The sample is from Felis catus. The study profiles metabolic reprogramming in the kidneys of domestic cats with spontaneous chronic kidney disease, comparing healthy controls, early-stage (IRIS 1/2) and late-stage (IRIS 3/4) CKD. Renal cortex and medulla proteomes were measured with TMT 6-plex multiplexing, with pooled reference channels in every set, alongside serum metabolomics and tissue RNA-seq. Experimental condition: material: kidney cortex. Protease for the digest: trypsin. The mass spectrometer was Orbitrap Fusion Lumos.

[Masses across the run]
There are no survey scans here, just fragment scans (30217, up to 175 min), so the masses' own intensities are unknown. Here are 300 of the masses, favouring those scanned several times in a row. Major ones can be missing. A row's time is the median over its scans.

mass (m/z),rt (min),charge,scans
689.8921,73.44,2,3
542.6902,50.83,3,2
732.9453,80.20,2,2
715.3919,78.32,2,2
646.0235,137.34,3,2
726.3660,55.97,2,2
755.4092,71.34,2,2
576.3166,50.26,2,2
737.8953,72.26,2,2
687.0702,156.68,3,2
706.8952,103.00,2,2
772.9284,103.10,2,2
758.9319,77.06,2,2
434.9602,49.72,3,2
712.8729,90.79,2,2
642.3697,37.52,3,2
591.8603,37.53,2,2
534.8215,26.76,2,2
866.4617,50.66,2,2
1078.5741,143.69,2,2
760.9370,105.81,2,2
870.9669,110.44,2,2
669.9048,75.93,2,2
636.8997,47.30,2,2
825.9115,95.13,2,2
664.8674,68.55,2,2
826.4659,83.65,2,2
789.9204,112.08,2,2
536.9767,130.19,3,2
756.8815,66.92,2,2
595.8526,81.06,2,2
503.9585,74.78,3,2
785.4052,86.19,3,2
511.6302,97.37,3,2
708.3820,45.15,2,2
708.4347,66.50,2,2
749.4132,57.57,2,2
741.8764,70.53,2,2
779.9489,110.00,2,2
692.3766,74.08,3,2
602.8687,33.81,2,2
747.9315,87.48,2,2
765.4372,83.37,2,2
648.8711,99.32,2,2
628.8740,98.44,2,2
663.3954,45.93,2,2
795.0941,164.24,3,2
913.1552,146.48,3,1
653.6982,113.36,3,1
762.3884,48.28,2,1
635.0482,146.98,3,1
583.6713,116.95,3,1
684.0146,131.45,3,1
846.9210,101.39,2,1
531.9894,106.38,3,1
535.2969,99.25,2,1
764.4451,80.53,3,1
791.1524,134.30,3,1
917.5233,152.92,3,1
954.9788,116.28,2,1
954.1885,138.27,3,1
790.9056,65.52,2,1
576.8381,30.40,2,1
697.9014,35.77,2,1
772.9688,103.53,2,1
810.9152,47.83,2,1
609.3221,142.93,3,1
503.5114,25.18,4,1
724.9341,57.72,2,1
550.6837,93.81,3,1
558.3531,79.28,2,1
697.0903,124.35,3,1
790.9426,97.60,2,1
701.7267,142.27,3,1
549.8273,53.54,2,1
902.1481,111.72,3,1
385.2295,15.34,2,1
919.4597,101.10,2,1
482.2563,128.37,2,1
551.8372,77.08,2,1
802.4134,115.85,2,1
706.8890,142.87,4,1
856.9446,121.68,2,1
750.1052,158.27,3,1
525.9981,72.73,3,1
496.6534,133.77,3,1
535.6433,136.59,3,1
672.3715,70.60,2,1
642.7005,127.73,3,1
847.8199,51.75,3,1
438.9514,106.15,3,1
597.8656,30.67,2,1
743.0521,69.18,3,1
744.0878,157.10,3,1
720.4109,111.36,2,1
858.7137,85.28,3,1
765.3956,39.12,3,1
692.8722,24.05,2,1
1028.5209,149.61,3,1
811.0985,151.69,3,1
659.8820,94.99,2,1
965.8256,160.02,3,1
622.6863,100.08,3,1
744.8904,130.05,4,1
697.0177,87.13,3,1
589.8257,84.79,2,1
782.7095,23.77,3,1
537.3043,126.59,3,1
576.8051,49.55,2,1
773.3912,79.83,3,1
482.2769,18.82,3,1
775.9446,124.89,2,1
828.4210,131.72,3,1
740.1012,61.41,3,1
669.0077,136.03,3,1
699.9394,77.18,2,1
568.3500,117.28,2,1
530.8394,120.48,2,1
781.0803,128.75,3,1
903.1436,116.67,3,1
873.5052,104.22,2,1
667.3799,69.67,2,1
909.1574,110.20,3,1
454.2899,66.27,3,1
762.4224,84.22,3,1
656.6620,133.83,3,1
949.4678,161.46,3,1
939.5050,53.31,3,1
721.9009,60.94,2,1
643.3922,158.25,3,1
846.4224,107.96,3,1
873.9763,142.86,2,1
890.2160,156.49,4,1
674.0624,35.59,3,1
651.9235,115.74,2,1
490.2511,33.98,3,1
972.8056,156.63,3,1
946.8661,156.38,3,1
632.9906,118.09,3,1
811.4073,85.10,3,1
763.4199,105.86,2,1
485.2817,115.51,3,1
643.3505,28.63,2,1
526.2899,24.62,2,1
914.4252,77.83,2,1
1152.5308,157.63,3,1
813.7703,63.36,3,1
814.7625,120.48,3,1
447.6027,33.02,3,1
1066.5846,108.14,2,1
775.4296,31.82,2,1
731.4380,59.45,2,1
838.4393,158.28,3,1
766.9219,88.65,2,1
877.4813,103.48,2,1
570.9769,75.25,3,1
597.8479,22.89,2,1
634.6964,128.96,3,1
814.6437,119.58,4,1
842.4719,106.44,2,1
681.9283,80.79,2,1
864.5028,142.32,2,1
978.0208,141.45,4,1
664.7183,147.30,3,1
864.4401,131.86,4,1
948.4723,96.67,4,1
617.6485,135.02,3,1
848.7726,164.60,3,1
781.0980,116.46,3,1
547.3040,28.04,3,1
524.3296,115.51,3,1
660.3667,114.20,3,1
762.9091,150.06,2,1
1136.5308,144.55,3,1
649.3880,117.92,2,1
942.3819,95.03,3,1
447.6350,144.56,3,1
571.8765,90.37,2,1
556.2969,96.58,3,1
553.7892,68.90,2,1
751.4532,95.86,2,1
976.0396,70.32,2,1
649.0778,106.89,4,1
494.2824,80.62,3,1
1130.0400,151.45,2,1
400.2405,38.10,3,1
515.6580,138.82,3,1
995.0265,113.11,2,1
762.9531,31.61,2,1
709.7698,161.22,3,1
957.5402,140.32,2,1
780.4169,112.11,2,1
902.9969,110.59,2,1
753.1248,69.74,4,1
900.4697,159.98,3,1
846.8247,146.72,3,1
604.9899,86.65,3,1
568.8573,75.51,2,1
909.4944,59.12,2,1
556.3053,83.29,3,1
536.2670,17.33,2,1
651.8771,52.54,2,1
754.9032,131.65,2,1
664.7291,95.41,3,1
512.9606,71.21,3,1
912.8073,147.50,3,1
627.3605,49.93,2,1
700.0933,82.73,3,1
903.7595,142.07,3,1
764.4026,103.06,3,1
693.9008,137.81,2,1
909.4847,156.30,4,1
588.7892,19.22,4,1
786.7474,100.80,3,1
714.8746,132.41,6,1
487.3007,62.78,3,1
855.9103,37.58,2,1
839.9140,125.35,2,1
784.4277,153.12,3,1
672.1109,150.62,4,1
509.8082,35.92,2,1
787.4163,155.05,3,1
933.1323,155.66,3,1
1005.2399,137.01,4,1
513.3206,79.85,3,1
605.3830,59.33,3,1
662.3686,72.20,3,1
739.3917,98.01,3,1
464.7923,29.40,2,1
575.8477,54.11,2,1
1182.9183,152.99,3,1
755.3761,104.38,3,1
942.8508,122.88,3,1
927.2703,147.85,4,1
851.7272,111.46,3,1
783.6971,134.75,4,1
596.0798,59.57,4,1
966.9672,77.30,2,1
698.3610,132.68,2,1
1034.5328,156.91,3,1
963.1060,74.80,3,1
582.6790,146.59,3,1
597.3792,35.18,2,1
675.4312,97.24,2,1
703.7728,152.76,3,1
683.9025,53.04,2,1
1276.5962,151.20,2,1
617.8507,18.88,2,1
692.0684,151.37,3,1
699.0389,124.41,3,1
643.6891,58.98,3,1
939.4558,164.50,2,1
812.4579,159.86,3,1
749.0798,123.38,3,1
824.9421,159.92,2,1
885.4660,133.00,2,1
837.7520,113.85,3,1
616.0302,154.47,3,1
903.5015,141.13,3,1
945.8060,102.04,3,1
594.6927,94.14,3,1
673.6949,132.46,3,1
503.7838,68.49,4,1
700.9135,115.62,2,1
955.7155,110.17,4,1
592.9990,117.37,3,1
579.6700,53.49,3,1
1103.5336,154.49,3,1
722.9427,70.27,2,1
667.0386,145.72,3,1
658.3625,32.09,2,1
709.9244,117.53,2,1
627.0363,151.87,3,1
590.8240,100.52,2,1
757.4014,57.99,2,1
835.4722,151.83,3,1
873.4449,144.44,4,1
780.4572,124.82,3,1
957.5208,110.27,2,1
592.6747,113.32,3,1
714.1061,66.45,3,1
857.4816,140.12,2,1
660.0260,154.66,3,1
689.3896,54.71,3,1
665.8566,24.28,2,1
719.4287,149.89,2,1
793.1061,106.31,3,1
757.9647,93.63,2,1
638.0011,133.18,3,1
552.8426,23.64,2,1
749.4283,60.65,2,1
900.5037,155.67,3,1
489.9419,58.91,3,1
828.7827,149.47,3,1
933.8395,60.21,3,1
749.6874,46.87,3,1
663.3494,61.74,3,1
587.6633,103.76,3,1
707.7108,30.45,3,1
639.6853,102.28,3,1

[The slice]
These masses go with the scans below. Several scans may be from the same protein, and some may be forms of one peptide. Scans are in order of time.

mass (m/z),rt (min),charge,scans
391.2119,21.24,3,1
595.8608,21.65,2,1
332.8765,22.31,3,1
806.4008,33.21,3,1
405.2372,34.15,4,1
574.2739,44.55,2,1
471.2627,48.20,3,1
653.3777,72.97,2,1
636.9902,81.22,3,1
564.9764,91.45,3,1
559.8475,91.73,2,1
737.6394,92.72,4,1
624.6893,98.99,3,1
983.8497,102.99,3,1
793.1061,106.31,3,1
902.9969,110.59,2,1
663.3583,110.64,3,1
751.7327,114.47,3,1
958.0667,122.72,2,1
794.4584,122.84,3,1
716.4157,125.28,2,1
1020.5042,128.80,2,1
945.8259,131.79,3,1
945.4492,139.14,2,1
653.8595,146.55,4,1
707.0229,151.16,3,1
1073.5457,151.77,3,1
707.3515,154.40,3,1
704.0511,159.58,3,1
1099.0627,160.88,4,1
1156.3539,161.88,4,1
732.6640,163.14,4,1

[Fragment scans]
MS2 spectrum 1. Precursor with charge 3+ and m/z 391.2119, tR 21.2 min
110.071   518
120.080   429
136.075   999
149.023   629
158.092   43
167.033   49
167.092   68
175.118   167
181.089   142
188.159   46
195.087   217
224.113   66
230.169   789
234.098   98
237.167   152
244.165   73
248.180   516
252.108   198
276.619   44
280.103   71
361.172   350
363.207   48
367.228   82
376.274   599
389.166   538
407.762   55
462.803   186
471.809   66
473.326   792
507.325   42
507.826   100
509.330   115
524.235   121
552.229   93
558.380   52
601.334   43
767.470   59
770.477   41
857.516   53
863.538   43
Shortlist:
#1 HGGHYFPK[TMT6plex]: 99%
From: Glycine amidinotransferase (GATM, A0ABI8A4C5)
Peak assignments: 136.08 [imm Y] | 473.33 [y2] | 230.17 [intact tag] | 376.27 [y1] | 389.17 [b4] | 110.07 [imm H] | 120.08 [imm F] | 361.17 [a4] | 195.09 [b2] | 252.11 [b3] | 237.17 [y2++] | 524.24 [a5] | 234.10 [b3-H2O] | 552.23 [b5] | 167.09 [a2] | 224.11 [a3] | 276.62 [b5++]

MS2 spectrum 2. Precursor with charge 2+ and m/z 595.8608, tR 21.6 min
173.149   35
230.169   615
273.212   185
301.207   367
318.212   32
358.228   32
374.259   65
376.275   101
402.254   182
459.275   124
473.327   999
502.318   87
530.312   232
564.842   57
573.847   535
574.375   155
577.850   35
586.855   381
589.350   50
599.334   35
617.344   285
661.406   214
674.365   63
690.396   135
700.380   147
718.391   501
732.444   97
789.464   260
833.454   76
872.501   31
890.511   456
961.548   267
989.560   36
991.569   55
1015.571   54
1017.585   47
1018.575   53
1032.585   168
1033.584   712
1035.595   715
Shortlist:
#1 [TMT6plex]-ATGASTPK[TMT6plex]: 99%
From: H15 domain-containing protein (H1-4, A0ABI7XXE7)
Peak assignments: 473.33 [y2] | 230.17 [intact tag] | 718.39 [b6] | 890.51 [y7] | 586.86 [precursor-H2O++] | 301.21 [b1] | 617.34 [b5] | 789.46 [y6] | 530.31 [b4] | 661.41 [y4] | 273.21 [a1] | 402.25 [b2] | 574.38 [y3] | 700.38 [b6-H2O] | 690.40 [a6] | 459.28 [b3] | 376.28 [y1] | 732.44 [y5] | 502.32 [a4] | 374.26 [a2] | 589.35 [a5] | 599.33 [b5-H2O] | 872.50 [y7-H2O]

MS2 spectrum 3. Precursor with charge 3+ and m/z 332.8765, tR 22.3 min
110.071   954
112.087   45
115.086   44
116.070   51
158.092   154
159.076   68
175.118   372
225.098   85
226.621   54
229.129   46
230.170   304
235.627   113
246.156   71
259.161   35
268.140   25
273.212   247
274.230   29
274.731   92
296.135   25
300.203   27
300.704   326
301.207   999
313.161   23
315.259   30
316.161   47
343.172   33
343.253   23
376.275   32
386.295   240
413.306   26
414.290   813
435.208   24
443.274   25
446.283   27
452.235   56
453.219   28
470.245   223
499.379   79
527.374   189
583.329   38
Shortlist:
#1 [TMT6plex]-ALLHSAR: 75%
From: Enoyl reductase (ER) domain-containing protein (CRYZ, A0ABI7XTE9), if the peptide is right
Peak assignments: 301.21 [b1] | 110.07 [imm H] | 414.29 [b2] | 175.12 [y1] | 230.17 [intact tag] | 273.21 [a1] | 386.30 [a2] | 470.25 [y4] | 527.37 [b3] | 158.09 [y1-NH3] | 235.63 [y4++] | 225.10 [int. HS] | 499.38 [a3] | 246.16 [y2] | 159.08 [int. SA] | 452.24 [y4-H2O] | 226.62 [y4-H2O++] | 316.16 [y3-NH3] | 229.13 [y2-NH3] | 112.09 [imm R-NH3] | 583.33 [y5] | 453.22 [y4-NH3] | 296.14 [int. HSA]

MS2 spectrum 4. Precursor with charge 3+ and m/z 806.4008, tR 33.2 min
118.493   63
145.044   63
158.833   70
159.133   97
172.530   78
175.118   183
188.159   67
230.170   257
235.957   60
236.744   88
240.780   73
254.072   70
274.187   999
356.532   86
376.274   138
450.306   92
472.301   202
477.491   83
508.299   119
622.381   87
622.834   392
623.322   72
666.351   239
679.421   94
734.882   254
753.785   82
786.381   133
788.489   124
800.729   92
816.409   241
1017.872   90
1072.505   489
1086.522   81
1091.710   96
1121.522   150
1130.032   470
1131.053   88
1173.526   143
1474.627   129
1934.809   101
Shortlist:
#1 [TMT6plex]-GAGQK[TMT6plex]DNDSHYYFSDVR: 99%
From: Long-chain-fatty-acid--CoA ligase (ACSL5, A0ABI7W132)
Peak assignments: 274.19 [y2] | 1072.51 [b15++] | 622.83 [b8++] | 230.17 [intact tag] | 734.88 [b10++] | 816.41 [b11++] | 666.35 [b9++] | 175.12 [y1] | 1173.53 [y9] | 786.38 [y6] | 508.30 [b6++] | 800.73 [precursor-NH3+++]

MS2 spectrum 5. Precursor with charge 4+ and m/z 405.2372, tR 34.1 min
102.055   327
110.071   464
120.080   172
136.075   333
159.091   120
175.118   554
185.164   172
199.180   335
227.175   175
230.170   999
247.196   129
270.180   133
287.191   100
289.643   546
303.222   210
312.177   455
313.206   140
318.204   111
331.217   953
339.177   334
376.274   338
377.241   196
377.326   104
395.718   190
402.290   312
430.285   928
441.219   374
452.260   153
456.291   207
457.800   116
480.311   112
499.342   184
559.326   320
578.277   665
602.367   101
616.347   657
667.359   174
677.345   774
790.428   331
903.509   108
Shortlist:
#1 [TMT6plex]-TVEGVLIVHEHR: 99%
From: Cleavage and polyadenylation specificity factor subunit 5 (NUDT21, A0ABI7W0Y5)
Peak assignments: 230.17 [intact tag] | 331.22 [b1] | 430.29 [b2] | 677.35 [y5] | 578.28 [y4] | 616.35 [b4] | 175.12 [y1] | 289.64 [y4++] | 110.07 [imm H] | 312.18 [y2] | 441.22 [y3] | 199.18 [int. LI-CO] | 339.18 [y5++] | 790.43 [y6] | 102.06 [imm E] | 559.33 [b3] | 402.29 [a2] | 303.22 [a1] | 395.72 [y6++] | 227.18 [int. LI] | 452.26 [y7++] | 270.18 [int. GVL] | 903.51 [y7]

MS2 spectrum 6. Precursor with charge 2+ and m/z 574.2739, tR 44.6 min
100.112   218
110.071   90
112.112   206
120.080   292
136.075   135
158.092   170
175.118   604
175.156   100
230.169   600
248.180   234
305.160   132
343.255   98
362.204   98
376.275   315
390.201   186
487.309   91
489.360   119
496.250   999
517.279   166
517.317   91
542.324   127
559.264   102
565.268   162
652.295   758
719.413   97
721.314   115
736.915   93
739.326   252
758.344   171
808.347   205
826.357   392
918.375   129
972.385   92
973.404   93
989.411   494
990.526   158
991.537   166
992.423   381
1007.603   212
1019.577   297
Shortlist:
#1 [TMT6plex]-C[Carbamidomethyl]FDSSFR: 99%
From: Ectonucleotide pyrophosphatase/phosphodiesterase family member 3 (ENPP3, A0ABI7XG65)
Peak assignments: 496.25 [y4] | 652.30 [b3] | 175.12 [y1] | 230.17 [intact tag] | 826.36 [b5] | 120.08 [imm F] | 739.33 [b4] | 808.35 [b5-H2O] | 390.20 [b1] | 758.34 [y6] | 158.09 [y1-NH3] | 565.27 [precursor-H2O++] | 305.16 [y2-NH3] | 721.31 [b4-H2O] | 362.20 [a1]

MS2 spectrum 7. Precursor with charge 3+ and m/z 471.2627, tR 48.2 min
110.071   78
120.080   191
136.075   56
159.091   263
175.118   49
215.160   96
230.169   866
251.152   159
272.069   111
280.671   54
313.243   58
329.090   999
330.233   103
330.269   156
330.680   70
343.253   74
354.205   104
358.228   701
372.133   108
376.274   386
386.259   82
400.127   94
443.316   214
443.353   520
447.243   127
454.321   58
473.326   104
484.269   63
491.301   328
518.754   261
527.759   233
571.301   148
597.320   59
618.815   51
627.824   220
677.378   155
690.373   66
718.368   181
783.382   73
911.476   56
Shortlist:
#1 [TMT6plex]-RDSFWDK[TMT6plex]: 99%
From: Long-chain-fatty-acid--CoA ligase (ACSL5, A0ABI7W132)
Peak assignments: 230.17 [intact tag] | 376.27 [y1] | 491.30 [y2] | 159.09 [imm W] | 518.75 [b6++] | 120.08 [imm F] | 718.37 [b4-NH3] | 251.15 [b2++] | 677.38 [y3] | 571.30 [b3-NH3] | 330.68 [y3-NH3++] | 484.27 [b2-NH3] | 911.48 [y5]

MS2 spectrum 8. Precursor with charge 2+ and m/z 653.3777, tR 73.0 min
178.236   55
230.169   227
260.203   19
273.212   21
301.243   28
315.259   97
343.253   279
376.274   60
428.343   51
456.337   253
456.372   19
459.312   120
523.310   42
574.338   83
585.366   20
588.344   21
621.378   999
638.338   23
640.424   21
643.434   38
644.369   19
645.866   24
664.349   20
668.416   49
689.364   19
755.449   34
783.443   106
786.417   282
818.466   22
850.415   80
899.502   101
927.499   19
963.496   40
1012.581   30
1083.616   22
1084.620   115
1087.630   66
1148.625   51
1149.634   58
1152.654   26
Shortlist:
#1 [TMT6plex]-LLPDDM[Oxidation]K[TMT6plex]: 99%
From: Long-chain-fatty-acid--CoA ligase (ACSL5, A0ABI7W132)
Peak assignments: 621.38 [precursor-CH4SO++] | 786.42 [y5-CH4SO] | 343.25 [b1] | 456.34 [b2] | 230.17 [intact tag] | 459.31 [y2-CH4SO] | 783.44 [b5] | 899.50 [y6-CH4SO] | 315.26 [a1] | 574.34 [y3-CH4SO] | 850.42 [y5] | 376.27 [y1] | 428.34 [a2] | 668.42 [b4] | 523.31 [y2] | 963.50 [y6] | 755.45 [a5] | 638.34 [y3] | 640.42 [a4] | 689.36 [y4-CH4SO] | 644.37 [precursor-H2O++]

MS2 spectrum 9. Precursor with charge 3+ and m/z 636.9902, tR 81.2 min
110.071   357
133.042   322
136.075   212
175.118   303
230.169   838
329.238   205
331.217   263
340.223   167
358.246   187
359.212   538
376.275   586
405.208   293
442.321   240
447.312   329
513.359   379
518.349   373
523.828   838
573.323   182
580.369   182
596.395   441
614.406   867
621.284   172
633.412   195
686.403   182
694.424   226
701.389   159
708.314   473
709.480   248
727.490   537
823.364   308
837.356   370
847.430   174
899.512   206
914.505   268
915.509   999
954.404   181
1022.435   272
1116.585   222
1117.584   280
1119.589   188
Shortlist:
#1 [TMT6plex]-VLATLC[Carbamidomethyl]GQESTDTER: 99%
From: Mannan binding lectin serine peptidase 2 (MASP2, A0ABI8AL03)
Peak assignments: 614.41 [b4] | 230.17 [intact tag] | 727.49 [b5] | 708.31 [y6] | 596.40 [b4-H2O] | 513.36 [b3] | 837.36 [y7] | 133.04 [imm C(cam)] | 175.12 [y1] | 405.21 [y3] | 1022.44 [y9] | 709.48 [b5-H2O] | 442.32 [b2] | 329.24 [b1] | 621.28 [y5]

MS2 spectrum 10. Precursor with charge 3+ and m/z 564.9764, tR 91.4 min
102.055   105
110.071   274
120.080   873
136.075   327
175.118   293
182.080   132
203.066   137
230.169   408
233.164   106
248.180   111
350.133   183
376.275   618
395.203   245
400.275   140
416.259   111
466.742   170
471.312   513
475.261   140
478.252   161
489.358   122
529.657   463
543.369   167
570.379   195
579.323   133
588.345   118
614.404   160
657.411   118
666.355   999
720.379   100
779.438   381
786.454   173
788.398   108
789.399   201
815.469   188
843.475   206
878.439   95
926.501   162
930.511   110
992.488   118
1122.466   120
Shortlist:
#1 [TMT6plex]-TM[Oxidation]LESAGGLIQTAR: 90%
From: Talin 1 (TLN1, A0ABI7X3T2)
Peak assignments: 230.17 [intact tag] | 175.12 [y1] | 789.40 [b5-H2O] | 815.47 [y8] | 478.25 [b2] | 475.26 [y4] | 992.49 [b8] | 588.35 [y5] | 102.06 [imm E] | 720.38 [b4] | 878.44 [b6]

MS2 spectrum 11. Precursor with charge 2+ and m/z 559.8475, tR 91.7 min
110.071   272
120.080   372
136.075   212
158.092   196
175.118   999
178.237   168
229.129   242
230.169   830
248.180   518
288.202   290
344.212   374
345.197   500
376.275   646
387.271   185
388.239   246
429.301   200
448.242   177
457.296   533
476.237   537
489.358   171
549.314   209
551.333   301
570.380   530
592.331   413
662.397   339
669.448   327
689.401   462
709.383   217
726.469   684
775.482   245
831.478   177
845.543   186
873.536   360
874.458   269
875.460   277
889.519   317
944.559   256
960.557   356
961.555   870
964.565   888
Shortlist:
#1 [TMT6plex]-NIIVGFAR: 99%
From: Propionyl-CoA carboxylase beta chain, mitochondrial (PCCB, A0ABI7ZI80)
Peak assignments: 175.12 [y1] | 230.17 [intact tag] | 726.47 [b5] | 457.30 [b2] | 570.38 [b3] | 344.21 [b1] | 120.08 [imm F] | 873.54 [b6] | 662.40 [y6] | 669.45 [b4] | 551.33 [precursor-NH3++] | 775.48 [y7] | 229.13 [y2-NH3] | 549.31 [y5] | 429.30 [a2] | 158.09 [y1-NH3] | 845.54 [a6]

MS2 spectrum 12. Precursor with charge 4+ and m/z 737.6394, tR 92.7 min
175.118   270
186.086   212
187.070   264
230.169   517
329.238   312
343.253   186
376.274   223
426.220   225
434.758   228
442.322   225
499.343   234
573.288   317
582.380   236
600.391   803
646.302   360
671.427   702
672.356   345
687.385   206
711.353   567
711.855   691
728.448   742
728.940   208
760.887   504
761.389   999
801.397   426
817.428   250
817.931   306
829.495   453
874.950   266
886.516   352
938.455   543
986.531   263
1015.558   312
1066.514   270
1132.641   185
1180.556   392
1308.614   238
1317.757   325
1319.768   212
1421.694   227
Shortlist:
#1 [TMT6plex]-VLGTAGTGEGQNIVLQNGAHEVFNHR: 99%
From: Enoyl reductase (ER) domain-containing protein (CRYZ, A0ABI7XTE9)
Peak assignments: 600.39 [b4] | 728.45 [b6] | 671.43 [b5] | 711.86 [y12++ iso1] | 711.35 [y12++] | 938.46 [y7] | 230.17 [intact tag] | 760.89 [y13++] | 829.50 [b7] | 801.40 [y6] | 1180.56 [y10] | 646.30 [y11-NH3++] | 886.52 [b8] | 672.36 [y5] | 573.29 [y4] | 329.24 [b1] | 1015.56 [b9] | 817.93 [y14++ iso1] | 175.12 [y1] | 1066.51 [y9] | 187.07 [int. GE] | 817.43 [y14++] | 1308.61 [y11] | 582.38 [b4-H2O] | 499.34 [b3] | 1421.69 [y12] | 426.22 [y3] | 442.32 [b2] | 186.09 [int. GQ]

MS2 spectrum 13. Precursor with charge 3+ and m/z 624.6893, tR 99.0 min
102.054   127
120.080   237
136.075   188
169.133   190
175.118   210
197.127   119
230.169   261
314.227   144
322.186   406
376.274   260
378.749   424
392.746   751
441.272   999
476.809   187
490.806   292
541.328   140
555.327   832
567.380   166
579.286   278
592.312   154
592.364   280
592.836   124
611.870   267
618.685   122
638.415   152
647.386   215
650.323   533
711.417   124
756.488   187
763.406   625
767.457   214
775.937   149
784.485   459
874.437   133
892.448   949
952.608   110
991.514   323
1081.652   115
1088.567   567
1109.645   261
Shortlist:
#1 [TMT6plex]-RVVAEPVELAQEFR: 99%
From: NADH dehydrogenase [ubiquinone] iron-sulfur protein 3, mitochondrial (NDUFS3, A0ABI7Y8K6)
Peak assignments: 441.27 [b6++] | 892.45 [y7] | 555.33 [b8++] | 392.75 [b5++] | 763.41 [y6] | 1088.57 [y9] | 650.32 [y5] | 784.49 [b5] | 322.19 [y2] | 991.51 [y8] | 490.81 [b7++] | 579.29 [y4] | 611.87 [b9++] | 230.17 [intact tag] | 1109.65 [b8] | 120.08 [imm F] | 647.39 [b10++] | 767.46 [b5-NH3] | 175.12 [y1] | 169.13 [int. PV-CO] | 756.49 [a5] | 567.38 [b3-NH3] | 638.42 [b4-NH3] | 775.94 [b12++] | 874.44 [y7-H2O] | 102.05 [imm E] | 711.42 [b11++] | 618.69 [precursor-H2O+++] | 197.13 [int. PV] | 1081.65 [a8]

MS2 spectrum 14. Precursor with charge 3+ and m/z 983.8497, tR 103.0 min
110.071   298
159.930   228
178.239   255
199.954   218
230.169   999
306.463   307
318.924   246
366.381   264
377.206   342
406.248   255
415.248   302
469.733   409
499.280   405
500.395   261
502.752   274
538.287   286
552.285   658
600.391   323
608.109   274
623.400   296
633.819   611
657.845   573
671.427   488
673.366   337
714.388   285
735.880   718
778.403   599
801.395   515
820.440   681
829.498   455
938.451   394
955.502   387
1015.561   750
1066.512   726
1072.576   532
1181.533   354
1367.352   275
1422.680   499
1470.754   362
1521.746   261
Shortlist:
#1 [TMT6plex]-VLGTAGTGEGQNIVLQN[Deamidated]GAHEVFNHR selected as M+1: 80%
#2 [TMT6plex]-VLGTAGTGEGQNIVLQNGAHEVFNHR selected as M+2: 10%
The 1 Da shift has two readings: isotope or deamidation.
From: Enoyl reductase (ER) domain-containing protein (CRYZ, A0ABI7XTE9)
Peak assignments for the leading candidate: 230.17 [intact tag] | 1015.56 [b9] | 1066.51 [y9] | 1072.58 [b10] | 801.40 [y6] | 1422.68 [y12] | 671.43 [b5] | 829.50 [b7] | 469.73 [y7++] | 938.45 [y7] | 1181.53 [y10] | 600.39 [b4] | 110.07 [imm H] | 1521.75 [y13]

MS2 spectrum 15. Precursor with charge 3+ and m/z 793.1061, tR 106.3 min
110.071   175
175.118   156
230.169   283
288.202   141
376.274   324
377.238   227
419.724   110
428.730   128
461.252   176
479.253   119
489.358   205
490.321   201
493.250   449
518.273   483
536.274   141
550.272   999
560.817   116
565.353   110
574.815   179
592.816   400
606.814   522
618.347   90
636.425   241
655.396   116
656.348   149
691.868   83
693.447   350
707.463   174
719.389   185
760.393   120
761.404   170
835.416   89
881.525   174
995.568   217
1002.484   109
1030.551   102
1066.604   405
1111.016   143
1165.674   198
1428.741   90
Shortlist:
#1 [TMT6plex]-GAM[Oxidation]LTHENIVANSSAFLK[TMT6plex]: 99%
From: Long-chain-fatty-acid--CoA ligase (ACSL5, A0ABI7W132)
Peak assignments: 550.27 [b8++] | 606.81 [b9++] | 493.25 [b7++] | 1066.60 [y8] | 376.27 [y1] | 230.17 [intact tag] | 636.43 [y3] | 995.57 [y7] | 489.36 [y2] | 1165.67 [y9] | 719.39 [b5] | 110.07 [imm H] | 707.46 [y4] | 881.53 [y6] | 656.35 [b10++] | 428.73 [b6++] | 655.40 [b5-CH4SO] | 419.72 [b6-H2O++] | 618.35 [b4] | 691.87 [b11++]

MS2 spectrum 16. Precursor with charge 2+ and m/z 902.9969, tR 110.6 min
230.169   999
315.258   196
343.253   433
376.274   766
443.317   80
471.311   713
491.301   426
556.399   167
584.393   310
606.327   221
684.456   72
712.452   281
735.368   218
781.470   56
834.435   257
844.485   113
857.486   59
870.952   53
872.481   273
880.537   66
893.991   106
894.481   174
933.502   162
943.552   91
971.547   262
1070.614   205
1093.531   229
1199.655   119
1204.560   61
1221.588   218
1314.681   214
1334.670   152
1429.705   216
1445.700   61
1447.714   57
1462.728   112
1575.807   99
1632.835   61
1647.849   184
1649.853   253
Shortlist:
#1 [TMT6plex]-LQIQC[Carbamidomethyl]VVEDDK[TMT6plex]: 99%
From: Elongation factor 1-beta (EEF1B2, A0ABI7ZC41)
Peak assignments: 230.17 [intact tag] | 376.27 [y1] | 471.31 [b2] | 343.25 [b1] | 491.30 [y2] | 584.39 [b3] | 712.45 [b4] | 872.48 [b5] | 971.55 [b6] | 834.44 [y5] | 1093.53 [y7] | 606.33 [y3] | 1221.59 [y8] | 735.37 [y4] | 1429.71 [b10] | 1314.68 [b9] | 1070.61 [b7] | 315.26 [a1] | 894.48 [precursor-NH3++] | 556.40 [a3] | 933.50 [y6] | 1334.67 [y9] | 1199.66 [b8] | 844.49 [a5] | 1462.73 [y10] | 893.99 [precursor-H2O++] | 943.55 [a6] | 443.32 [a2] | 684.46 [a4] | 1445.70 [y10-NH3] | 1204.56 [y8-NH3]

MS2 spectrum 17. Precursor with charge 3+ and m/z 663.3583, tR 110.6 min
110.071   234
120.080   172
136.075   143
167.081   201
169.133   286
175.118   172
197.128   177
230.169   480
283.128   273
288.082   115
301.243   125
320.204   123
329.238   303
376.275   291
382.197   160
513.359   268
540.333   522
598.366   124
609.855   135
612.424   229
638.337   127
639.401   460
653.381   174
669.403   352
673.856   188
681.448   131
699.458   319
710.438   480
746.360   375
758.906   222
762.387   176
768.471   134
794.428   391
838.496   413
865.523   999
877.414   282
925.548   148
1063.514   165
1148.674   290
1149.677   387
Shortlist:
#1 [TMT6plex]-LGLVSPESVDSYSHLR: 90%
From: Retinoic acid induced 14 (RAI14, A0ABI7Y6W0)
Peak assignments: 230.17 [intact tag] | 699.46 [b5] | 877.41 [y7] | 513.36 [b3] | 110.07 [imm H] | 612.42 [b4] | 762.39 [y6] | 175.12 [y1] | 1063.51 [y9] | 925.55 [b7] | 136.08 [imm Y] | 681.45 [b5-H2O]

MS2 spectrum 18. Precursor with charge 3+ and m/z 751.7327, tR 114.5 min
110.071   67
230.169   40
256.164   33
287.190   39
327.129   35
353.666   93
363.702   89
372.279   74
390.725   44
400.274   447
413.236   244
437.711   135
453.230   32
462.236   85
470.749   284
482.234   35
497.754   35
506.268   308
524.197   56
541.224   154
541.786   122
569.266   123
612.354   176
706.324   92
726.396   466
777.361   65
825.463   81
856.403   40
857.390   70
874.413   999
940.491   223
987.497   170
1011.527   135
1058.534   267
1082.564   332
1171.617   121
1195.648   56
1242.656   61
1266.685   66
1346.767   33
Shortlist:
#1 [TMT6plex]-GIPDNVDAALALPAHSYSGR: 99%
From: SMB domain-containing protein (VTN, A0ABI8A335)
Peak assignments: 874.41 [y8] | 726.40 [b5] | 400.27 [b2] | 1082.56 [b9] | 1058.53 [y10] | 940.49 [b7] | 612.35 [b4] | 987.50 [y9] | 541.22 [int. PDNVD] | 1011.53 [b8] | 437.71 [y8++] | 569.27 [y5] | 1171.62 [y11] | 353.67 [y6++] | 706.32 [y6] | 825.46 [b6] | 372.28 [a2] | 857.39 [y8-NH3] | 110.07 [imm H] | 1266.69 [b11] | 777.36 [y7] | 1242.66 [y12] | 1195.65 [b10] | 856.40 [y8-H2O] | 230.17 [intact tag] | 287.19 [b1] | 482.23 [y4] | 327.13 [int. PDN] | 256.16 [int. AAL]

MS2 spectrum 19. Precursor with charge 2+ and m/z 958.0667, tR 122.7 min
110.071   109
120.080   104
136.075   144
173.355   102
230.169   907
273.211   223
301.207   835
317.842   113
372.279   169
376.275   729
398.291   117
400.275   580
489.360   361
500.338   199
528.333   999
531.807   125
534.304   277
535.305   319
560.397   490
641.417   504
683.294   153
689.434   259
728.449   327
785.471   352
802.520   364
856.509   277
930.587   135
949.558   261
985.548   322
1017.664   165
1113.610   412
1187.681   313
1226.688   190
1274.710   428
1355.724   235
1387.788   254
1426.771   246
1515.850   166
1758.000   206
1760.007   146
Shortlist:
#1 [TMT6plex]-AVQLSGAEQLEALK[TMT6plex]: 99%
From: COP9 signalosome complex subunit 4 (COPS4, A0ABI7Y5P5)
Peak assignments: 528.33 [b3] | 230.17 [intact tag] | 301.21 [b1] | 376.28 [y1] | 400.28 [b2] | 641.42 [b4] | 560.40 [y3] | 1274.71 [y10] | 1113.61 [b9] | 802.52 [y5] | 489.36 [y2] | 785.47 [b6] | 728.45 [b5] | 985.55 [b8] | 1187.68 [y9] | 856.51 [b7] | 949.56 [precursor-NH3++] | 689.43 [y4] | 1387.79 [y11] | 1426.77 [b12] | 1355.72 [b11] | 273.21 [a1] | 500.34 [a3] | 1226.69 [b10] | 372.28 [a2] | 1515.85 [y12] | 930.59 [y6]

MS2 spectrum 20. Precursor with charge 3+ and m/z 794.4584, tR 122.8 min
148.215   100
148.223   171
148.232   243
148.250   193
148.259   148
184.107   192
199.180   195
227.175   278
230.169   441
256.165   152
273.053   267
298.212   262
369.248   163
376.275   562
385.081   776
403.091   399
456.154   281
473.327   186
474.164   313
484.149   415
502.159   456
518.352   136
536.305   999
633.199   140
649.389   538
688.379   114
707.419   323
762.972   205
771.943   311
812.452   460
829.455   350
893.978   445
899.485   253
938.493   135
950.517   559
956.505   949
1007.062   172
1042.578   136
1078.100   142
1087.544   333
Shortlist:
#1 LLAALLEDEGSSGRPLLQAAK[TMT6plex]: 99%
From: Talin 1 (TLN1, A0ABI7X3T2)
Peak assignments: 376.28 [y1] | 950.52 [y16++] | 893.98 [y15++] | 230.17 [intact tag] | 829.46 [y14++] | 707.42 [y12++] | 771.94 [y13++] | 227.18 [b2] | 298.21 [b3] | 199.18 [a2] | 1007.06 [y17++] | 369.25 [b4] | 256.17 [int. LAA] | 1078.10 [y19++] | 518.35 [y3] | 1042.58 [y18++]

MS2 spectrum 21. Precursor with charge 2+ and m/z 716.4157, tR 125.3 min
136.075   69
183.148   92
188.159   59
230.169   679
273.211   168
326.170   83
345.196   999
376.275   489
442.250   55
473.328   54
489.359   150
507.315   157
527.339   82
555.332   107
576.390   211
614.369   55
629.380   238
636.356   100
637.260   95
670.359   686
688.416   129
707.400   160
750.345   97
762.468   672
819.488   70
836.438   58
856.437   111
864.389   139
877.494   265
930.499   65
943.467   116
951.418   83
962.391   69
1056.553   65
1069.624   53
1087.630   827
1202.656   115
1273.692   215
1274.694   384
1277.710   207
Shortlist:
#1 [TMT6plex]-DPIDWSLK[TMT6plex]: 99%
From: Glycine amidinotransferase (GATM, A0ABI8A4C5)
Peak assignments: 345.20 [b1] | 1087.63 [y7] | 670.36 [b4] | 230.17 [intact tag] | 762.47 [y4] | 376.28 [y1] | 877.49 [y5] | 576.39 [y3] | 489.36 [y2] | 943.47 [b6] | 856.44 [b5] | 555.33 [b3] | 326.17 [int. PID] | 527.34 [a3] | 1056.55 [b7] | 442.25 [b2] | 1069.62 [y7-H2O]

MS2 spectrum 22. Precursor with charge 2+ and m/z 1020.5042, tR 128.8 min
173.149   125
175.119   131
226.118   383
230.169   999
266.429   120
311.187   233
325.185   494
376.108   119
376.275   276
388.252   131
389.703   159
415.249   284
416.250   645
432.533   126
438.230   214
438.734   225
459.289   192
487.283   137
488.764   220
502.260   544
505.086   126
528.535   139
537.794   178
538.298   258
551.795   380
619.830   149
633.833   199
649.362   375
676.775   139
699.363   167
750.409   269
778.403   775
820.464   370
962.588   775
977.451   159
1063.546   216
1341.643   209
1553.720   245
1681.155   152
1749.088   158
Shortlist:
#1 [TMT6plex]-WAPDYDQDVAALQYR: 90%
From: Methyltransferase domain-containing protein (A0ABI7XY32)
Peak assignments: 230.17 [intact tag] | 416.25 [b1] | 820.46 [y7] | 1553.72 [y13] | 1063.55 [y9] | 1341.64 [y11] | 459.29 [a2] | 699.36 [b4] | 977.45 [b6] | 487.28 [b2] | 175.12 [y1] | 388.25 [a1]

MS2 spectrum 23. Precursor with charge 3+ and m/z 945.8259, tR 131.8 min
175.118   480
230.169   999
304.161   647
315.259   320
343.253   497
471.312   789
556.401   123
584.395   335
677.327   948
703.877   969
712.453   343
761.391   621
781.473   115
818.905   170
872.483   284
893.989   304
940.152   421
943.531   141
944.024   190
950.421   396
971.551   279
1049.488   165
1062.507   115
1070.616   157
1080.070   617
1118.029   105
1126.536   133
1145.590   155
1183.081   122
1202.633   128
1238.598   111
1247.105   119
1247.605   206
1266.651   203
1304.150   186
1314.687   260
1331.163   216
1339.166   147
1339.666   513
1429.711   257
Against scan 16, the neutral mass is about 1030.48 Da heavier. Shared peaks include scan 16's b2, b3, b4, b5, b6, b7, b9 and b10.
Shortlist:
#1 [TMT6plex]-LQIQC[Carbamidomethyl]VVEDDK[TMT6plex]VGTDMLEER: 99%
From: Elongation factor 1-beta (EEF1B2, A0ABI7ZC41)
Peak assignments: 230.17 [intact tag] | 703.88 [y10++] | 677.33 [y5] | 471.31 [b2] | 304.16 [y2] | 761.39 [y11++] | 1080.07 [b15++] | 343.25 [b1] | 175.12 [y1] | 940.15 [precursor-NH3+++] | 950.42 [y8] | 712.45 [b4] | 584.40 [b3] | 315.26 [a1] | 893.99 [b11++] | 872.48 [b5] | 971.55 [b6] | 1314.69 [b9] | 1429.71 [b10] | 1247.61 [y19++ iso1] | 1266.65 [b18++] | 818.91 [y12++] | 1049.49 [y9] | 1070.62 [b7] | 1145.59 [b16++] | 943.53 [b12++] | 1126.54 [y17++] | 556.40 [a3] | 1183.08 [y18++] | 1247.11 [y19++] | 1062.51 [y16++] | 1238.60 [y19-NH3++] | 1118.03 [y17-NH3++]

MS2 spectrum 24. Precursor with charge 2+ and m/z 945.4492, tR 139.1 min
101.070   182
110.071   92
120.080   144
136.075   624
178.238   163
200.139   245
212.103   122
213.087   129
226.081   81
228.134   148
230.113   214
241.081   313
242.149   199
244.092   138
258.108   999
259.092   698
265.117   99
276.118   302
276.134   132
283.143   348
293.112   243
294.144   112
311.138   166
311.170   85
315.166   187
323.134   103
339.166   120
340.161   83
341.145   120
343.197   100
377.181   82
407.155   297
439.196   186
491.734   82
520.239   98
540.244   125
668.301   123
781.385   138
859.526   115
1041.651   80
Shortlist:
#1 YFQTQINSLYENIQE: 90%
From: Long-chain-fatty-acid--CoA ligase (ACSL5, A0ABI7W132)
Peak assignments: 258.11 [y2-H2O] | 259.09 [y2-NH3] | 136.08 [imm Y] | 283.14 [a2] | 276.12 [y2] | 407.16 [int. YEN] | 200.14 [int. IN-CO] | 293.11 [int. YE] | 230.11 [int. QT] | 242.15 [int. QI] | 315.17 [int. INS] | 439.20 [b3] | 101.07 [imm Q] | 311.14 [b2] | 228.13 [int. IN] | 120.08 [imm F] | 781.39 [b6] | 244.09 [int. EN] | 276.13 [int. FQ] | 540.24 [b4] | 668.30 [b5] | 212.10 [int. QT-H2O] | 343.20 [int. TQI] | 265.12 [int. YE-CO] | 520.24 [int. LYEN] | 377.18 [int. FQT] | 226.08 [int. EN-H2O]

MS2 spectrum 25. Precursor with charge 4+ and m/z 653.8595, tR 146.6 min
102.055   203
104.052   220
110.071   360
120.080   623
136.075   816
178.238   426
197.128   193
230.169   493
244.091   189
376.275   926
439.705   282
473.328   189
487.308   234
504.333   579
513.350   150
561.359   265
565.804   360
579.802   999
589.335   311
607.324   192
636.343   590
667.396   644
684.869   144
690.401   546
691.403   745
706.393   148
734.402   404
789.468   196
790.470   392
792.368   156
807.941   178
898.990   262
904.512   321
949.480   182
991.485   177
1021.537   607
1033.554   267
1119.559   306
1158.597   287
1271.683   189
Shortlist:
#1 [TMT6plex]-DVYVVTDHIPVFVTMYQK[TMT6plex]: 99%
From: PKD domain-containing protein (GPNMB, A0ABI7XZD3)
Peak assignments: 579.80 [b8++] | 376.28 [y1] | 136.08 [imm Y] | 667.40 [y3] | 120.08 [imm F] | 1021.54 [b7] | 636.34 [b9++] | 504.33 [y2] | 230.17 [intact tag] | 734.40 [b11++] | 110.07 [imm H] | 1158.60 [b8] | 898.99 [b14-H2O++] | 487.31 [y2-NH3] | 104.05 [imm M] | 197.13 [int. PV] | 607.32 [b3] | 1271.68 [b9] | 807.94 [b12++] | 706.39 [b4] | 684.87 [b10++]

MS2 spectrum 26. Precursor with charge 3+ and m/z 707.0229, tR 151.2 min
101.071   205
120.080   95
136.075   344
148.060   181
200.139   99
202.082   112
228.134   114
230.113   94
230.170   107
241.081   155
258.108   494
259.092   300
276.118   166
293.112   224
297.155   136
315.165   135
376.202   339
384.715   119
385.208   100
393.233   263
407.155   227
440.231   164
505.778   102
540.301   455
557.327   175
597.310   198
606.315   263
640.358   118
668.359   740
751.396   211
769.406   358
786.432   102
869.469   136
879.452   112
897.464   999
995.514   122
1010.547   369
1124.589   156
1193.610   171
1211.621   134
Compared with scan 24, this peptide measures about 229.16 Da heavier. The peaks in common include that scan's y2. Moved by the same mass: that scan's b2 to 540.30, b3 to 668.36, b4 to 769.41, b5 to 897.46, b6 to 1010.55.
Shortlist:
#1 [TMT6plex]-YFQTQINSLYENIQE: 99%
From: Long-chain-fatty-acid--CoA ligase (ACSL5, A0ABI7W132)
Peak assignments: 897.46 [b5] | 668.36 [b3] | 258.11 [y2-H2O] | 540.30 [b2] | 1010.55 [b6] | 769.41 [b4] | 136.08 [imm Y] | 259.09 [y2-NH3] | 393.23 [b1] | 407.16 [int. YEN] | 293.11 [int. YE] | 751.40 [b4-H2O] | 101.07 [imm Q] | 148.06 [y1] | 1193.61 [b8-H2O] | 276.12 [y2] | 1124.59 [b7] | 869.47 [a5] | 297.16 [int. INS-H2O] | 315.17 [int. INS] | 1211.62 [b8] | 640.36 [a3] | 228.13 [int. IN] | 202.08 [int. NS] | 879.45 [b5-H2O] | 230.17 [intact tag] | 200.14 [int. IN-CO] | 120.08 [imm F] | 230.11 [int. QT]

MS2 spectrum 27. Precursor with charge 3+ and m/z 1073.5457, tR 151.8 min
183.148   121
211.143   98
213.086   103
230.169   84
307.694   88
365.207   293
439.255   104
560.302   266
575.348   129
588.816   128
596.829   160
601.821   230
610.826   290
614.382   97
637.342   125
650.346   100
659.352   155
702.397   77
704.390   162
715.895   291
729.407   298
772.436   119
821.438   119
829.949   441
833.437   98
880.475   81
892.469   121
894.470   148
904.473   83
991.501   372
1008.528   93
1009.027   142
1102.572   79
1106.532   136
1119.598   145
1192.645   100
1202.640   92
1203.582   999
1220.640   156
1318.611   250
Shortlist:
#1 [TMT6plex]-RLDDYLNTPLLDEIDPDSAEELTVSR: 99%
From: CLIC N-terminal domain-containing protein (CLIC2, A0ABI7VSX9)
Peak assignments: 1203.58 [y11] | 829.95 [b12++] | 991.50 [y9] | 729.41 [b4] | 365.21 [b4++] | 715.90 [b10++] | 610.83 [b8++] | 560.30 [b7++] | 1318.61 [y12] | 601.82 [b8-H2O++] | 704.39 [y6] | 1220.64 [b8] | 659.35 [b9++] | 894.47 [b13++] | 1119.60 [b7] | 1009.03 [b15++ iso1] | 1106.53 [y10] | 575.35 [y5] | 892.47 [b5] | 183.15 [int. PL-CO] | 772.44 [b11++] | 821.44 [b12-NH3++] | 439.26 [int. PLLD] | 213.09 [int. DP] | 650.35 [b9-H2O++] | 1192.65 [a8] | 211.14 [int. PL] | 833.44 [y7] | 614.38 [b3] | 1008.53 [b15++] | 1202.64 [b8-H2O] | 307.69 [b3++] | 230.17 [intact tag] | 904.47 [y8] | 1102.57 [b7-NH3]

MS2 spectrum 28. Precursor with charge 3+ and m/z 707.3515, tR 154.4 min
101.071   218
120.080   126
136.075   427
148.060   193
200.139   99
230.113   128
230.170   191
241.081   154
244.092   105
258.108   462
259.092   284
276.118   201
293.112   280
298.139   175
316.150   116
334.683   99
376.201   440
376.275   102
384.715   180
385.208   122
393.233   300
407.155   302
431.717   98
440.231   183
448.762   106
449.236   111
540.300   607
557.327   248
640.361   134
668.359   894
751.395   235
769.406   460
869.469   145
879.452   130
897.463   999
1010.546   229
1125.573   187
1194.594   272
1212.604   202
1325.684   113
Relative to scan 26, the neutral mass is about 0.99 Da heavier. Recurring here: scan 26's b1, b2, b3, b4, b5, b6, y1 and y2. Moved by the same mass: that scan's b7 to 1125.57, b8 to 1212.60.
Shortlist:
#1 [TMT6plex]-YFQTQIN[Deamidated]SLYENIQE: 99%
From: Long-chain-fatty-acid--CoA ligase (ACSL5, A0ABI7W132)
Peak assignments: 897.46 [b5] | 668.36 [b3] | 540.30 [b2] | 258.11 [y2-H2O] | 769.41 [b4] | 136.08 [imm Y] | 407.16 [int. YEN] | 393.23 [b1] | 259.09 [y2-NH3] | 293.11 [int. YE] | 1194.59 [b8-H2O] | 751.40 [b4-H2O] | 1010.55 [b6] | 101.07 [imm Q] | 1212.60 [b8] | 276.12 [y2] | 148.06 [y1] | 230.17 [intact tag] | 1125.57 [b7] | 298.14 [int. IN[Deamidated]S-H2O] | 869.47 [a5] | 640.36 [a3] | 879.45 [b5-H2O] | 230.11 [int. QT] | 120.08 [imm F] | 316.15 [int. IN[Deamidated]S] | 1325.68 [b9] | 244.09 [int. EN]

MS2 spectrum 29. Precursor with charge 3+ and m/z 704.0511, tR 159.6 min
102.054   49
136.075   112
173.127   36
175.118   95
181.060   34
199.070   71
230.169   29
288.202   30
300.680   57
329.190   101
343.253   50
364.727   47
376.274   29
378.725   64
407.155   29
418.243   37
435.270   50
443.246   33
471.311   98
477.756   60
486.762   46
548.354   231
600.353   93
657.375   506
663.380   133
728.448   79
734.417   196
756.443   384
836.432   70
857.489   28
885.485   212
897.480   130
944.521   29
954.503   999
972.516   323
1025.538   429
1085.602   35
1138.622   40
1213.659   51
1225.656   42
Shortlist:
#1 [TMT6plex]-IQEGVESLAGYADIFLR: 99%
From: Propionyl-CoA carboxylase beta chain, mitochondrial (PCCB, A0ABI7ZI80)
Peak assignments: 954.50 [y8] | 657.38 [b4] | 1025.54 [y9] | 756.44 [b5] | 972.52 [b7] | 548.35 [y4] | 885.49 [b6] | 734.42 [y6] | 663.38 [y5] | 897.48 [y7] | 136.08 [imm Y] | 471.31 [b2] | 175.12 [y1] | 600.35 [b3] | 728.45 [a5] | 477.76 [y8++] | 1213.66 [b10] | 435.27 [y3] | 343.25 [b1] | 102.05 [imm E] | 1225.66 [y11] | 1138.62 [y10] | 418.24 [y3-NH3] | 1085.60 [b8] | 288.20 [y2] | 407.16 [int. GYAD] | 944.52 [a7] | 230.17 [intact tag] | 857.49 [a6]

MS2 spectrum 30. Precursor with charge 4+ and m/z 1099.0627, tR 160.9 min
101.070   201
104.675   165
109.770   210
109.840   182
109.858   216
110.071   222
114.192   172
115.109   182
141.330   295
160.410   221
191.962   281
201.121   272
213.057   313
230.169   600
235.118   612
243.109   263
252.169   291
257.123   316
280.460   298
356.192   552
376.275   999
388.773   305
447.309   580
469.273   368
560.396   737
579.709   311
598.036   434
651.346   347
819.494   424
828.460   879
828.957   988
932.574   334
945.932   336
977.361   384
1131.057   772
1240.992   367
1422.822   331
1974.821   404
Shortlist:
#1 QNLLQAAGNVGQASGELLQQIGESDTDPHFQDVLMQLAK[TMT6plex]: 60%
From: Talin 1 (TLN1, A0ABI7X3T2), if the peptide is right
Peak assignments: 376.28 [y1] | 828.96 [y12++ iso1] | 828.46 [y12++] | 560.40 [y3] | 230.17 [intact tag] | 447.31 [y2] | 356.19 [b3] | 819.49 [y5] | 469.27 [b4] | 651.35 [b6-NH3] | 932.57 [y6] | 257.12 [int. GQA] | 243.11 [b2] | 110.07 [imm H] | 101.07 [a1]

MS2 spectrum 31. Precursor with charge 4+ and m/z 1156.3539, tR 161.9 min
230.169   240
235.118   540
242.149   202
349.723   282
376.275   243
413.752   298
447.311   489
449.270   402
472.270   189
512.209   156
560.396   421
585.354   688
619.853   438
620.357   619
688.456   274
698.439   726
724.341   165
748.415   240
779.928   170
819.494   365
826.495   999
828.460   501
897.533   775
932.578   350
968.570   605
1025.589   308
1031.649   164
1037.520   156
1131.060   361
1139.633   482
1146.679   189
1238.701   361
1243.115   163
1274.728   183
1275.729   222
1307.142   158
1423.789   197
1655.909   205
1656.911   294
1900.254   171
Shortlist:
#1 [TMT6plex]-QNLLQAAGNVGQASGELLQQIGESDTDPHFQDVLMQLAK[TMT6plex]: 99%
From: Talin 1 (TLN1, A0ABI7X3T2)
Peak assignments: 826.50 [b5] | 897.53 [b6] | 698.44 [b4] | 585.35 [b3] | 968.57 [b7] | 235.12 [int. PH] | 828.46 [y12++] | 447.31 [y2] | 1139.63 [b9] | 560.40 [y3] | 819.49 [y5] | 1238.70 [b10] | 932.58 [y6] | 1025.59 [b8] | 1656.91 [y12 iso1] | 688.46 [y4] | 376.28 [y1] | 230.17 [intact tag] | 1275.73 [y9 iso1] | 1655.91 [y12] | 242.15 [int. LQ] | 1423.79 [b12] | 1146.68 [y8] | 472.27 [b2] | 1274.73 [y9] | 779.93 [y11++] | 724.34 [int. PHFQDV] | 1031.65 [y7] | 1037.52 [y16++]

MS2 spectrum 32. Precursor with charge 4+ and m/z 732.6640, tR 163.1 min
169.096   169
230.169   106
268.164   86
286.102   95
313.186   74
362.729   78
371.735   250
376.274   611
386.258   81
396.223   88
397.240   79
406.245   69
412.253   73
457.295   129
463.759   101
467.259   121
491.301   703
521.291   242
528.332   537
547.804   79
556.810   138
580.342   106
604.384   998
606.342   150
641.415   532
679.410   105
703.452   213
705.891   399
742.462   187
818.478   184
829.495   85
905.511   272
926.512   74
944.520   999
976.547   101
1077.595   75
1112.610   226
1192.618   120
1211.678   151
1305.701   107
Shortlist:
#1 [TMT6plex]-GVAALTSDPAVQAIVLDTASDVLDK[TMT6plex]: 99%
From: Talin 1 (TLN1, A0ABI7X3T2)
Peak assignments: 944.52 [b8] | 604.38 [y3] | 491.30 [y2] | 376.27 [y1] | 528.33 [b4] | 641.42 [b5] | 905.51 [y6] | 1112.61 [b10] | 703.45 [y4] | 742.46 [b6] | 818.48 [y5] | 169.10 [int. PA] | 1211.68 [b11] | 457.30 [b3] | 467.26 [int. PAVQA] | 1192.62 [y9] | 1305.70 [y10] | 230.17 [intact tag] | 580.34 [int. PAVQAI] | 976.55 [y7] | 396.22 [int. PAVQ] | 268.16 [int. PAV] | 829.50 [b7] | 386.26 [b2] | 1077.60 [y8] | 926.51 [b8-H2O] | 313.19 [int. QAI] | 412.25 [int. VQAI]

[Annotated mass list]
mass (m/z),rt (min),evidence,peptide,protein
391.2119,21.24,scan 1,HGGHYFPK[TMT6plex],GATM
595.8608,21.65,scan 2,[TMT6plex]-ATGASTPK[TMT6plex],H1-4
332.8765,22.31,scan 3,[TMT6plex]-ALLHSAR (uncertain),"CRYZ, if the peptide is right"
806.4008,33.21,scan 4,[TMT6plex]-GAGQK[TMT6plex]DNDSHYYFSDVR,ACSL5
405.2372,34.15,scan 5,[TMT6plex]-TVEGVLIVHEHR,NUDT21
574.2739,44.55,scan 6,[TMT6plex]-C[Carbamidomethyl]FDSSFR,ENPP3
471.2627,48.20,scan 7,[TMT6plex]-RDSFWDK[TMT6plex],ACSL5
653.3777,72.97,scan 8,[TMT6plex]-LLPDDM[Oxidation]K[TMT6plex],ACSL5
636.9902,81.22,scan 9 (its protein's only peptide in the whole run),[TMT6plex]-VLATLC[Carbamidomethyl]GQESTDTER,MASP2 (rests on one peptide)
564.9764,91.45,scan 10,[TMT6plex]-TM[Oxidation]LESAGGLIQTAR,TLN1
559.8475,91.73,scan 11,[TMT6plex]-NIIVGFAR,PCCB
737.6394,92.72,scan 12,[TMT6plex]-VLGTAGTGEGQNIVLQNGAHEVFNHR,CRYZ
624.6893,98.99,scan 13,[TMT6plex]-RVVAEPVELAQEFR,NDUFS3
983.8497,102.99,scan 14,[TMT6plex]-VLGTAGTGEGQNIVLQN[Deamidated]GAHEVFNHR selected as M+1 (uncertain),CRYZ
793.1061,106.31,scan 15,[TMT6plex]-GAM[Oxidation]LTHENIVANSSAFLK[TMT6plex],ACSL5
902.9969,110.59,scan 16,[TMT6plex]-LQIQC[Carbamidomethyl]VVEDDK[TMT6plex],EEF1B2
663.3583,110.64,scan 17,[TMT6plex]-LGLVSPESVDSYSHLR,RAI14
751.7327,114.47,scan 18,[TMT6plex]-GIPDNVDAALALPAHSYSGR,VTN
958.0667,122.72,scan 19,[TMT6plex]-AVQLSGAEQLEALK[TMT6plex],COPS4
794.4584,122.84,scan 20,LLAALLEDEGSSGRPLLQAAK[TMT6plex],TLN1
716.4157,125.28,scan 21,[TMT6plex]-DPIDWSLK[TMT6plex],GATM
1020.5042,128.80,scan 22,[TMT6plex]-WAPDYDQDVAALQYR,Methyltransferase domain-containing protein (A0ABI7XY32)
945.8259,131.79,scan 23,[TMT6plex]-LQIQC[Carbamidomethyl]VVEDDK[TMT6plex]VGTDMLEER,EEF1B2
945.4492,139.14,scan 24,YFQTQINSLYENIQE,ACSL5
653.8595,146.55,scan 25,[TMT6plex]-DVYVVTDHIPVFVTMYQK[TMT6plex],GPNMB
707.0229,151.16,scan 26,[TMT6plex]-YFQTQINSLYENIQE,ACSL5
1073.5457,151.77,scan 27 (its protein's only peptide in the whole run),[TMT6plex]-RLDDYLNTPLLDEIDPDSAEELTVSR,CLIC2 (rests on one peptide)
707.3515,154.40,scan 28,[TMT6plex]-YFQTQIN[Deamidated]SLYENIQE,ACSL5
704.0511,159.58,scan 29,[TMT6plex]-IQEGVESLAGYADIFLR,PCCB
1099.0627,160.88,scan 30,QNLLQAAGNVGQASGELLQQIGESDTDPHFQDVLMQLAK[TMT6plex] (uncertain),"TLN1, if the peptide is right"
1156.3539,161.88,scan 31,[TMT6plex]-QNLLQAAGNVGQASGELLQQIGESDTDPHFQDVLMQLAK[TMT6plex],TLN1
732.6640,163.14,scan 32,[TMT6plex]-GVAALTSDPAVQAIVLDTASDVLDK[TMT6plex],TLN1

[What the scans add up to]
- Scans 1 and 21: 2 peptides of Glycine amidinotransferase (GATM, A0ABI8A4C5). These scans cover residues 142-149 and 177-184 of its 455 residues.
- Scans 4, 7, 8, 15, 24, 26 and 28: 5 peptides of Long-chain-fatty-acid--CoA ligase (ACSL5, A0ABI7W132). These scans cover residues 112-128, 323-340, 388-394, 446-452 and 722-736 of its 736 residues.
- Scans 10, 20, 31 and 32: 4 peptides of Talin 1 (TLN1, A0ABI7X3T2). These scans cover residues 593-613, 635-673, 1137-1161 and 1605-1618 of its 2541 residues. Scan 30 may belong here too.
- Scans 11 and 29: 2 peptides of Propionyl-CoA carboxylase beta chain, mitochondrial (PCCB, A0ABI7ZI80). These scans cover residues 166-182 and 339-346 of its 539 residues.
- Scans 16 and 23: 2 peptides of Elongation factor 1-beta (EEF1B2, A0ABI7ZC41). These scans cover residues 187-206 of its 225 residues.